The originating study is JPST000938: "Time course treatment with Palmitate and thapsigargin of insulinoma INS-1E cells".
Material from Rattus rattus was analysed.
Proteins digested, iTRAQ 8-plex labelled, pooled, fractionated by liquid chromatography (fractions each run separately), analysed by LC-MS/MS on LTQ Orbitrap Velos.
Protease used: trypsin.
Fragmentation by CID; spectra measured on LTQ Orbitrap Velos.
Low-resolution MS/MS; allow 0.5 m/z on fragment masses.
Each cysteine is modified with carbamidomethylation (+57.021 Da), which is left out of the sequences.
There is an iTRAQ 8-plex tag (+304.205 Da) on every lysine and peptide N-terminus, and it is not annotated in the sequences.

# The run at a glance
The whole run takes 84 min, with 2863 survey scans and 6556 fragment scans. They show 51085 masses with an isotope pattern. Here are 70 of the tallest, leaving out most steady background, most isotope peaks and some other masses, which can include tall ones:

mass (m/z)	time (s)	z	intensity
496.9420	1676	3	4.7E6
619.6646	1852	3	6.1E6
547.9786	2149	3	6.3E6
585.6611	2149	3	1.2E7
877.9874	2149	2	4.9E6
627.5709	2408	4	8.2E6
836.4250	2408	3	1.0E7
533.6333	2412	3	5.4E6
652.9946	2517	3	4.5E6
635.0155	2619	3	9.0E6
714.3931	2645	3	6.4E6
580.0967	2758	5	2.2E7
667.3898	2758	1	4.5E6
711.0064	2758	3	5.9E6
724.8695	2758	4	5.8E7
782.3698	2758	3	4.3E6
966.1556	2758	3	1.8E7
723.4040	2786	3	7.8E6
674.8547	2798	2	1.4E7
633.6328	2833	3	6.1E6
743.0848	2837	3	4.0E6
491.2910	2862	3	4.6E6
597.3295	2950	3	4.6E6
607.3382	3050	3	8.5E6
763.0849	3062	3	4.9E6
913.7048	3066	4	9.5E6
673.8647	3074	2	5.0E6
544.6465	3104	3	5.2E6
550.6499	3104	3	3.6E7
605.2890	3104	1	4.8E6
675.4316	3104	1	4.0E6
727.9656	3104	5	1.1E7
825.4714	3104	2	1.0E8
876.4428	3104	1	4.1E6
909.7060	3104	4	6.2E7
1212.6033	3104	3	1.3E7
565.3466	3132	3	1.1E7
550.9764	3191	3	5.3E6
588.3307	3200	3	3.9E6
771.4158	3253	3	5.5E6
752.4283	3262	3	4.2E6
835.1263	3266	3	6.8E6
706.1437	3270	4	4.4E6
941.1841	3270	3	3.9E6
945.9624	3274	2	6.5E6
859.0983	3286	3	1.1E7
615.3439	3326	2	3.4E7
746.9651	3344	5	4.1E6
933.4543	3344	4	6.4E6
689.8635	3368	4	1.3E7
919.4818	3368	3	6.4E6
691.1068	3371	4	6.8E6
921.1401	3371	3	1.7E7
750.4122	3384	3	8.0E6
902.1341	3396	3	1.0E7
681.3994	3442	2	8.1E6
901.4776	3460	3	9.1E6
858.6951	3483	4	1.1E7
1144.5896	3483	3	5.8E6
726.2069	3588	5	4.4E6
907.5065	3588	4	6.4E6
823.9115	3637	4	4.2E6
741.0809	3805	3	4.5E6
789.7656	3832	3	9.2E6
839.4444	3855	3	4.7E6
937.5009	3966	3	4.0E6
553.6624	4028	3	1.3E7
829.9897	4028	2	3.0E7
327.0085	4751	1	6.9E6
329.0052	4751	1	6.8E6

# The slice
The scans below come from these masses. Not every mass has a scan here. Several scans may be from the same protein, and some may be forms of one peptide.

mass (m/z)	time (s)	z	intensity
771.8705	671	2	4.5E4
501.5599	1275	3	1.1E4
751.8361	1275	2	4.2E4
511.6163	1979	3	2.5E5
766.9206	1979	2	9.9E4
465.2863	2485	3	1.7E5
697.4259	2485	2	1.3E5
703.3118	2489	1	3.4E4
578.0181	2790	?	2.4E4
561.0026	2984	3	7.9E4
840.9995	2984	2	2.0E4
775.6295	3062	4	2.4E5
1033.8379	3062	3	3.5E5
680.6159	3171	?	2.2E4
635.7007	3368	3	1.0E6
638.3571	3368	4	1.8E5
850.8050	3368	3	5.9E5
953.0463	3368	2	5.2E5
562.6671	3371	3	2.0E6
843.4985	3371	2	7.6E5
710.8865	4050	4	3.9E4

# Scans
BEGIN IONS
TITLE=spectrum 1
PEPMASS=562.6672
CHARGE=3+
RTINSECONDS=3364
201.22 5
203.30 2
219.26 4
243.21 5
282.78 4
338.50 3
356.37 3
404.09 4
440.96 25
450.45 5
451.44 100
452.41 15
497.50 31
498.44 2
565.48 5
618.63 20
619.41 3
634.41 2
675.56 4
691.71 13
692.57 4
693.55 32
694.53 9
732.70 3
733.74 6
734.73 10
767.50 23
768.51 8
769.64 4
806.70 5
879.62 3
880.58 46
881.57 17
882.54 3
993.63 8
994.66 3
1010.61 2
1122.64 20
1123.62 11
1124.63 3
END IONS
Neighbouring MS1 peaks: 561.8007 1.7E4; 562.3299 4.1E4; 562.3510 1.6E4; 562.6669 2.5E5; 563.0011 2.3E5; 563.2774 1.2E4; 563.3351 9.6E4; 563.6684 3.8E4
Potential peptides: {"FDAELLEIK": 0.99}
From: RWD domain-containing protein 1 (Rwdd1, Q99ND9, Rattus norvegicus)
Fragment matches: y2++ 282.78 | y4++ 404.09 | b5++ 440.96 | y1 451.44 | b6++ 497.50 | b8++ 618.63 | y3-H2O 675.56 | y3 693.55 | y3 iso1 694.53 | b4 767.50 | b4 iso1 768.51 | y4 806.70 | b5 880.58 | b5 iso1 881.57 | b6 993.63 | b6 iso1 994.66 | b7 1122.64 | b7 iso1 1123.62

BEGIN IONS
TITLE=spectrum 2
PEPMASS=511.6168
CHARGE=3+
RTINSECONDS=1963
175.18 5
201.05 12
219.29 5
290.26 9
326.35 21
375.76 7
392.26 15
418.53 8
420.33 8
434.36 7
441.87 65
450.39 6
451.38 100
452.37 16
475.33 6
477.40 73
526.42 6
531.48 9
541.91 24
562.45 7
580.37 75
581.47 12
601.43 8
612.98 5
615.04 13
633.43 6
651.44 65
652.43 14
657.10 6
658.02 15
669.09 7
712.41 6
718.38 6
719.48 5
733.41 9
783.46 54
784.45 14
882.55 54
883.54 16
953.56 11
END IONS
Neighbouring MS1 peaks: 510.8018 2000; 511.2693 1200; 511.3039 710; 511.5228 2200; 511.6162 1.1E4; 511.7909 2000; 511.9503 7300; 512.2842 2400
Potential peptides: {"EYDAVAEK": 0.99}
From: Structural maintenance of chromosomes protein (Smc4, A0A8I5ZMN6, Rattus norvegicus)
Fragment matches: y3++ 326.35 | y4++ 375.76 | b4++ 392.26 | b5++ 441.87 | y1 451.38 | y1 iso1 452.37 | b6++ 477.40 | y2-H2O 562.45 | y2 580.37 | y2 iso1 581.47 | y3-H2O 633.43 | y3 651.44 | y3 iso1 652.43 | b3 712.41 | b4 783.46 | b4 iso1 784.45 | b5 882.55 | b5 iso1 883.54 | b6 953.56

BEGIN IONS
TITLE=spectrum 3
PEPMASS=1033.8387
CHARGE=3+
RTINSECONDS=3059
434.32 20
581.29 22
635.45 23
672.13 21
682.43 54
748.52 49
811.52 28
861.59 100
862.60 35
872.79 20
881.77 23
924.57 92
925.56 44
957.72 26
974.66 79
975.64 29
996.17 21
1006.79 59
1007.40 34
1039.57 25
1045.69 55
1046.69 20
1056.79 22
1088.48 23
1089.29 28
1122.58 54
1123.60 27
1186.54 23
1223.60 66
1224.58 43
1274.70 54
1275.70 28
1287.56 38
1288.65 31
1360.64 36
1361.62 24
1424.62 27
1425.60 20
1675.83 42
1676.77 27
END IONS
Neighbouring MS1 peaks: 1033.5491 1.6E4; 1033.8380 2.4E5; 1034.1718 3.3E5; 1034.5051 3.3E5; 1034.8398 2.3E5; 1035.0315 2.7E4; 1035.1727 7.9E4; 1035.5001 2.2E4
Potential peptides: {"ENSLILAGGDCQLHTM[+15.9949]DLETGTFTR": 0.99}
From: THO complex subunit 6 homolog (Thoc6, Q6AY87, Rattus norvegicus)
Fragment matches: b1 434.32 | y5 581.29 | b3 635.45 | y6 682.43 | b4 748.52 | y7 811.52 | b5 861.59 | b5 iso1 862.60 | y8 924.57 | y8 iso1 925.56 | b15++ 957.72 | b6 974.66 | b6 iso1 975.64 | y9 1039.57 | b7 1045.69 | b7 iso1 1046.69 | b17++ 1088.48 | y10 1186.54 | b10 1274.70 | b10 iso1 1275.70 | y11 1287.56 | y12 1424.62 | y12 iso1 1425.60 | b13 1675.83 | b13 iso1 1676.77

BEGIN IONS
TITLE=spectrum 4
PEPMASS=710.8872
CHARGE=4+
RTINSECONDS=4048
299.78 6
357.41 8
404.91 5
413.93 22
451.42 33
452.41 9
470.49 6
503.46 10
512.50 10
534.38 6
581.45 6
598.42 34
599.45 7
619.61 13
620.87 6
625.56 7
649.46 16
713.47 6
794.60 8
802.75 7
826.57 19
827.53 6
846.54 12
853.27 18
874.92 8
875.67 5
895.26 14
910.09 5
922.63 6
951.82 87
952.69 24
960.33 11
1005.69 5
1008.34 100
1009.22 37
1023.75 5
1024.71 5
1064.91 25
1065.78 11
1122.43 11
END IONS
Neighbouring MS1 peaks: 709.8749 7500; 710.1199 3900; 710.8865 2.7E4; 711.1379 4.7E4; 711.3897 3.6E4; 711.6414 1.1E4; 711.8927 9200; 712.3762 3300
Potential peptides: {"FENVQTLTDAIHDIILDM[+15.9949]K": 0.99}
From: Inositol polyphosphate-5-phosphatase F (Inpp5f, A0A8I5ZLP4, Rattus norvegicus)
Fragment matches: y2++ 299.78 | y3++ 357.41 | y4++ 413.93 | y1 451.42 | y5++ 470.49 | b6++ 512.50 | y2 598.42 | y2 iso1 599.45 | b8++ 619.61 | y3 713.47 | b4 794.60 | y11++ 802.75 | y4 826.57 | y4 iso1 827.53 | y12++ 853.27 | b13++ 895.26 | b14++ 951.82 | y14++ 960.33 | b6-H2O 1005.69 | b15++ 1008.34 | b6 1023.75 | b16++ or y16-H2O++ 1064.91 | b17++ 1122.43

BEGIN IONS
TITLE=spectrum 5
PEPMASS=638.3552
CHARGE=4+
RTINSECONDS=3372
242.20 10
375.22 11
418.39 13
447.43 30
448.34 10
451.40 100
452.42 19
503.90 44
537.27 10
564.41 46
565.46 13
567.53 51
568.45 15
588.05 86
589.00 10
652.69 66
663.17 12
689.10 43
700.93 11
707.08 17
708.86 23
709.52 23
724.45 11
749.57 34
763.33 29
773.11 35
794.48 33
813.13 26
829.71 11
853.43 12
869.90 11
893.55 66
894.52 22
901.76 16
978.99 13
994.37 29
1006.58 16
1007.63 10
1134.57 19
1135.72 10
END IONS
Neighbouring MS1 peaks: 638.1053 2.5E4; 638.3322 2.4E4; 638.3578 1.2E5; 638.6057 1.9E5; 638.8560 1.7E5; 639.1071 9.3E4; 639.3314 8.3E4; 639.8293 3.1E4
Potential peptides: {"ICSEVLQLEPDNVNALK": 0.99}
From: DnaJ homolog subfamily C member 3 (Dnajc3, Q9R0T3, Rattus norvegicus)
Fragment matches: y4++ 375.22 | b1 418.39 | b5++ 447.43 | y1 451.40 | y1 iso1 452.42 | b6++ 503.90 | y2 564.41 | y2 iso1 565.46 | y8++ 588.05 | y9++ 652.69 | b9++ 689.10 | y10++ 708.86 | y4 749.57 | y11++ 773.11 | b4 794.48 | y12++ 829.71 | b5 893.55 | b5 iso1 894.52 | b13++ 901.76 | b15++ 994.37 | b6 1006.58 | b6 iso1 1007.63 | b7 1134.57 | b7 iso1 1135.72

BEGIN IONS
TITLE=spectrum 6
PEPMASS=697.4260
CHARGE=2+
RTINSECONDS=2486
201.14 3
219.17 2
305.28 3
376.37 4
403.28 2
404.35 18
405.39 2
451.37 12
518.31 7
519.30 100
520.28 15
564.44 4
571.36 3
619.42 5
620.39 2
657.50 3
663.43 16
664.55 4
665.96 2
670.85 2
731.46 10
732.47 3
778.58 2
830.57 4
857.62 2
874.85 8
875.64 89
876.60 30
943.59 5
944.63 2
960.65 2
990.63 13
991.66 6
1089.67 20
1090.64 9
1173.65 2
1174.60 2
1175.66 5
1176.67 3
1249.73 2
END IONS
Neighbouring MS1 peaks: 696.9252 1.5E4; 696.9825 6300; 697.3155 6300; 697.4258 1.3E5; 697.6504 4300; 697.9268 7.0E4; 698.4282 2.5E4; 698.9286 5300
Potential peptides: {"VDPDVLK": 0.99}
From: Protein BTG3 (Btg3, O88677, Rattus norvegicus)
Fragment matches: a1 376.37 | b1 404.35 | b1 iso1 405.39 | y1 451.37 | b2 519.30 | b2 iso1 520.28 | y2 564.44 | y3 663.43 | y3 iso1 664.55 | b4 731.46 | b4 iso1 732.47 | y4 778.58 | b5 830.57 | y5-H2O 857.62 | y5 875.64 | y5 iso1 876.60 | b6 943.59 | b6 iso1 944.63 | y6 990.63 | y6 iso1 991.66

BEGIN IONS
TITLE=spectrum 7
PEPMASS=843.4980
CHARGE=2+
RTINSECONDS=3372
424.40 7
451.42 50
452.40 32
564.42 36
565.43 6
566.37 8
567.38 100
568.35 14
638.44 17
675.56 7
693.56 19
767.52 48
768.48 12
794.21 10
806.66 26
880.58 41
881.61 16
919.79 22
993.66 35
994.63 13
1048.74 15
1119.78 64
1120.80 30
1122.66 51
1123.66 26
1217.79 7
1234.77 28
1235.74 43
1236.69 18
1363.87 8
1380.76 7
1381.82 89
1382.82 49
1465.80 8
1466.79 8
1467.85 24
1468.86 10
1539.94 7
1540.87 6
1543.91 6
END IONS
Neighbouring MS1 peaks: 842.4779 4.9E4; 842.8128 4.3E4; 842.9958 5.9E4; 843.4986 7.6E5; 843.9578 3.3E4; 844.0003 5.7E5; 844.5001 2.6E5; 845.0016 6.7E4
Same neutral mass as scan 1, at another charge and at about the same time. The peaks in common include that scan's b4, b5, b6, b7, y1, y3 and y4.
Potential peptides: {"FDAELLEIK": 0.99}
From: RWD domain-containing protein 1 (Rwdd1, Q99ND9, Rattus norvegicus)
Fragment matches: a1 424.40 | y1 451.42 | y2 564.42 | y2 iso1 565.43 | b2 567.38 | b2 iso1 568.35 | b3 638.44 | y3-H2O 675.56 | y3 693.56 | b4 767.52 | b4 iso1 768.48 | y4 806.66 | b5 880.58 | b5 iso1 881.61 | y5 919.79 | b6 993.66 | b6 iso1 994.63 | y6 1048.74 | y7 1119.78 | y7 iso1 1120.80 | b7 1122.66 | b7 iso1 1123.66 | y8 1234.77 | b8 1235.74 | b8 iso1 1236.69

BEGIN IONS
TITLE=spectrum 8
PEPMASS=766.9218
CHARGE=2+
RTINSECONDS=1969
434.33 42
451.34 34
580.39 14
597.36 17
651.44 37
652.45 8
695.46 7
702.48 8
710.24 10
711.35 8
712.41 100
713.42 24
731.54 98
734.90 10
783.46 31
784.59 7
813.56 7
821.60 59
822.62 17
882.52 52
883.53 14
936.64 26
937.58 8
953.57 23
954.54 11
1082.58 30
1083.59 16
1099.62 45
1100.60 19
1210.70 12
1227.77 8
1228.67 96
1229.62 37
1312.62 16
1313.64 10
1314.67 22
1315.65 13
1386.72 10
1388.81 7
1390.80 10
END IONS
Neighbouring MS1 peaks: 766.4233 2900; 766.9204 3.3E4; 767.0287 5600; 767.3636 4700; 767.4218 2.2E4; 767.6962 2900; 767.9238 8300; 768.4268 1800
The same neutral mass as scan 2, at another charge and at about the same time. The peaks in common include scan 2's b3, b4, b5, b6, y1, y2 and y3.
Potential peptides: {"EYDAVAEK": 0.99}
From: Structural maintenance of chromosomes protein (Smc4, A0A8I5ZMN6, Rattus norvegicus)
Fragment matches: b1 434.33 | y1 451.34 | y2 580.39 | b2 597.36 | y3 651.44 | y3 iso1 652.45 | b3-NH3 695.46 | b3 712.41 | b3 iso1 713.42 | b4 783.46 | b4 iso1 784.59 | y5 821.60 | y5 iso1 822.62 | b5 882.52 | b5 iso1 883.53 | y6 936.64 | y6 iso1 937.58 | b6 953.57 | b6 iso1 954.54 | b7 1082.58 | b7 iso1 1083.59 | y7 1099.62 | y7 iso1 1100.60

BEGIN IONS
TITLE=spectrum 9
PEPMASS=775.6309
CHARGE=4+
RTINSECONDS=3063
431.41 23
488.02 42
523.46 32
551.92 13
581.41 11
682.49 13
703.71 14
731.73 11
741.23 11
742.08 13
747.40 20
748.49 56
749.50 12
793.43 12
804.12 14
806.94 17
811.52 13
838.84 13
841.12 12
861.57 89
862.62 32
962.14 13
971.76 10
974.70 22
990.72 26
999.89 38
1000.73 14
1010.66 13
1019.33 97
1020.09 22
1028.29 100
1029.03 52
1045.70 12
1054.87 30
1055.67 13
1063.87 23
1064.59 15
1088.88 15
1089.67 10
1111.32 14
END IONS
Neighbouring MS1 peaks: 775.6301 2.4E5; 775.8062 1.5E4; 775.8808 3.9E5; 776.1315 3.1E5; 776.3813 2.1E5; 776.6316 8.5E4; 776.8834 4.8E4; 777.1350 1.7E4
The same neutral mass as scan 3, in a different charge state and at about the same time. Shared peaks include that scan's b4, b5, b6, b7, b17++, y5, y6 and y7.
Potential peptides: {"ENSLILAGGDCQLHTM[+15.9949]DLETGTFTR": 0.90}
From: THO complex subunit 6 homolog (Thoc6, Q6AY87, Rattus norvegicus)
Fragment matches: b6++ 488.02 | b7++ 523.46 | y5 581.41 | y6 682.49 | y20+++ 747.40 | b4 748.49 | b4 iso1 749.50 | y7 811.52 | b13++ 838.84 | b5 861.57 | b5 iso1 862.62 | y16-H2O++ 962.14 | b6 974.70 | y17-H2O++ 990.72 | y17++ 999.89 | y18++ 1028.29 | b7 1045.70 | y19++ 1063.87 | b17++ 1088.88

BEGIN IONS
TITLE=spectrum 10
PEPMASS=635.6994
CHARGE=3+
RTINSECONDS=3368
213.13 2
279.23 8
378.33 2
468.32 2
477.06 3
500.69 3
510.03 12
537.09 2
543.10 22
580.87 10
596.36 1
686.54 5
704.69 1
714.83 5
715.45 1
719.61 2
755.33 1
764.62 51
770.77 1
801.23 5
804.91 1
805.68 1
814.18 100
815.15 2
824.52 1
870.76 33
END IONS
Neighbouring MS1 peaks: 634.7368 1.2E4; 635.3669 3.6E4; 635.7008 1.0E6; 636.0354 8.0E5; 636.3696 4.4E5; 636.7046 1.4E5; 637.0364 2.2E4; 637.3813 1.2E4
Potential peptides: {"YQLDKDGVVLF": 0.99}
From: Protein disulfide-isomerase (P4hb, P04785, Rattus norvegicus)
Fragment matches: y2 279.23 | y3 378.33 | b1 468.32 | b2 596.36 | b6++ 686.54 | b7++ 714.83 | y10++ 719.61 | b8++ 764.62 | b9++ 814.18 | b4 824.52 | b10++ 870.76

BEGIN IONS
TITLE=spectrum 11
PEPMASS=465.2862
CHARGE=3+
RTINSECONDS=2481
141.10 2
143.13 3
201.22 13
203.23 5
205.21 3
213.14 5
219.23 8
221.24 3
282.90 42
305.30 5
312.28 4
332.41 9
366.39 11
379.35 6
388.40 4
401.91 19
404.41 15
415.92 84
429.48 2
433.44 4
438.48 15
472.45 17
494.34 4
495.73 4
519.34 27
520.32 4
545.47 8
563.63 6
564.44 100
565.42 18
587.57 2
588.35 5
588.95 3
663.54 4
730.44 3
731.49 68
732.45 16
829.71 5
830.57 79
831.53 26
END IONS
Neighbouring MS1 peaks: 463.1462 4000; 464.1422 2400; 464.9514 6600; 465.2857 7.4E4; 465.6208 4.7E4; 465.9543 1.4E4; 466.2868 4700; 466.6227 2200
Same neutral mass as scan 6, in a different charge state and at about the same time. The peaks in common include scan 6's b1, b2, b4, b5, y2 and y3.
Potential peptides: {"VDPDVLK": 0.90}
From: Protein BTG3 (Btg3, O88677, Rattus norvegicus)
Fragment matches: y2++ 282.90 | y3++ 332.41 | b4++ 366.39 | b1 404.41 | b5++ 415.92 | y5-H2O++ 429.48 | y1-H2O 433.44 | y5++ 438.48 | b6++ 472.45 | b2 519.34 | b2 iso1 520.32 | y2 564.44 | y2 iso1 565.42 | a3 588.35 | y3 663.54 | b4 731.49 | b4 iso1 732.45 | b5 830.57 | b5 iso1 831.53

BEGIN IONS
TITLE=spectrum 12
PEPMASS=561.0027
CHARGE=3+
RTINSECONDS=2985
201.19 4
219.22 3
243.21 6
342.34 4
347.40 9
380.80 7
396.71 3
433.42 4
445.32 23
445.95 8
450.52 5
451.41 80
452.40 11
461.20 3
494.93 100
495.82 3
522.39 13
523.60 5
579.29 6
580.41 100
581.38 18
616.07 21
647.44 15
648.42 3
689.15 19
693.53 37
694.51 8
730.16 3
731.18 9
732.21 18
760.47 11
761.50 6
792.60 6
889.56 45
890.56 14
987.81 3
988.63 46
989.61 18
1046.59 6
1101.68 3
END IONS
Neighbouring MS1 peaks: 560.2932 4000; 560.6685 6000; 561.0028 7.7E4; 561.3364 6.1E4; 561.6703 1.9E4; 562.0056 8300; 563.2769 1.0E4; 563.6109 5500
Potential peptides: {"QDVIEVIEK": 0.99}
From: DNA-directed RNA polymerase subunit (Polr2a, D4A5A6, Rattus norvegicus)
Fragment matches: y3++ 347.40 | b4++ 380.80 | y4++ 396.71 | b5++ 445.32 | y1 451.41 | y1 iso1 452.40 | y5++ 461.20 | b6++ 494.93 | y2 580.41 | y2 iso1 581.38 | b8++ or y8-H2O++ 616.07 | b3 647.44 | b3 iso1 648.42 | y3 693.53 | y3 iso1 694.51 | b4 760.47 | b4 iso1 761.50 | y4 792.60 | b5 889.56 | b5 iso1 890.56 | b6 988.63 | b6 iso1 989.61 | b7 1101.68

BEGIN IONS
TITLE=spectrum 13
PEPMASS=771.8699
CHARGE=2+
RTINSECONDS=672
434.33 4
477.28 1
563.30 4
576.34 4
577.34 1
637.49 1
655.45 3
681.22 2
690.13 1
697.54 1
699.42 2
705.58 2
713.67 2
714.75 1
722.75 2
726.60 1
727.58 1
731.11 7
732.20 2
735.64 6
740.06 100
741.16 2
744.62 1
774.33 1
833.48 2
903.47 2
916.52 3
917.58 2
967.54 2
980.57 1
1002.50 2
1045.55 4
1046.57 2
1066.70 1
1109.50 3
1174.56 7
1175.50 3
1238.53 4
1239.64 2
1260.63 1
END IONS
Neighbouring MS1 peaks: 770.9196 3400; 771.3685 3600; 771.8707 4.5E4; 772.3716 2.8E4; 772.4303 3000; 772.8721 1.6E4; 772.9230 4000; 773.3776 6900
Potential peptides: {"Q[+0.9840]EM[+15.9949]QEVQSSR": 0.85}
From: Heterogeneous nuclear ribonucleoproteins A2/B1 (Hnrnpa2b1, A7VJC2, Rattus norvegicus)
Fragment matches: b1 434.33 | y4 477.28 | b2 563.30 | y5 576.34 | y5 iso1 577.34 | b5 967.54 | y9 1109.50

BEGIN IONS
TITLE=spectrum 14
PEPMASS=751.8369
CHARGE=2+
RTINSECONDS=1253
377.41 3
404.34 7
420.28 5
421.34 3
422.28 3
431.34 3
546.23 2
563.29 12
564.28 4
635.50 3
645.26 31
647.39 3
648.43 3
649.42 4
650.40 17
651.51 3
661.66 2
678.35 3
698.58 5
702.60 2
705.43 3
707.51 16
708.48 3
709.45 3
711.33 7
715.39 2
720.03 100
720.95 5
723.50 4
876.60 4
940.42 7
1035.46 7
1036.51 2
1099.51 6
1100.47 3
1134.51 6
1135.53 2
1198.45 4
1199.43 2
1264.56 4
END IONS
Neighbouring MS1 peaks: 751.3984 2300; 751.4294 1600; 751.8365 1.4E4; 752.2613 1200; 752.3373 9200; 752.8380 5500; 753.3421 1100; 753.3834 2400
Potential peptides: {"VNCM[+15.9949]DCLDR": 0.90}
From: Inositol polyphosphate-5-phosphatase F (Inpp5f, A0A8I5ZLP4, Rattus norvegicus)
Fragment matches: b1 404.34 | y4-NH3 546.23 | y4 563.29 | y4 iso1 564.28 | a3 650.40 | b5 940.42 | y8 1099.51 | b6 1100.47

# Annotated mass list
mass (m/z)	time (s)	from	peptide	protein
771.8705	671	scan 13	Q[+0.9840]EM[+15.9949]QEVQSSR	Hnrnpa2b1
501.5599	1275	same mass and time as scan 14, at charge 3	VNCM[+15.9949]DCLDR	Inpp5f
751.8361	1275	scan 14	VNCM[+15.9949]DCLDR	Inpp5f
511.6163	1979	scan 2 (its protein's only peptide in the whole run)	EYDAVAEK	Smc4 (rests on one peptide)
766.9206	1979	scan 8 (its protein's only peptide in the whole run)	EYDAVAEK	Smc4 (rests on one peptide)
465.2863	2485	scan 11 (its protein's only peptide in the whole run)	VDPDVLK	Btg3 (rests on one peptide)
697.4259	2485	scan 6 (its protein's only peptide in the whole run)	VDPDVLK	Btg3 (rests on one peptide)
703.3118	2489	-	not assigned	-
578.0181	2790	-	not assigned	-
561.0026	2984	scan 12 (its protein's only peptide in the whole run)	QDVIEVIEK	Polr2a (rests on one peptide)
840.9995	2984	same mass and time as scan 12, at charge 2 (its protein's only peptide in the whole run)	QDVIEVIEK	Polr2a (rests on one peptide)
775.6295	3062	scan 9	ENSLILAGGDCQLHTM[+15.9949]DLETGTFTR	Thoc6
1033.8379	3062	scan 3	ENSLILAGGDCQLHTM[+15.9949]DLETGTFTR	Thoc6
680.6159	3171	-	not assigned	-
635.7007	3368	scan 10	YQLDKDGVVLF	P4hb
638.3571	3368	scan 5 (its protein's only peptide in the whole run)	ICSEVLQLEPDNVNALK	Dnajc3 (rests on one peptide)
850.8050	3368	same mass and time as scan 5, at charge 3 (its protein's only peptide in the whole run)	ICSEVLQLEPDNVNALK	Dnajc3 (rests on one peptide)
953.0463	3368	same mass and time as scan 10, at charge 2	YQLDKDGVVLF	P4hb
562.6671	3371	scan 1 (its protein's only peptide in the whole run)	FDAELLEIK	Rwdd1 (rests on one peptide)
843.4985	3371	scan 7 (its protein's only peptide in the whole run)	FDAELLEIK	Rwdd1 (rests on one peptide)
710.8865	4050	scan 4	FENVQTLTDAIHDIILDM[+15.9949]K	Inpp5f

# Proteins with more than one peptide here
- Scans 4 and 14: 2 peptides of Inositol polyphosphate-5-phosphatase F (Inpp5f, A0A8I5ZLP4, Rattus norvegicus). These scans cover residues 428-446 and 465-473 of its 1140 residues.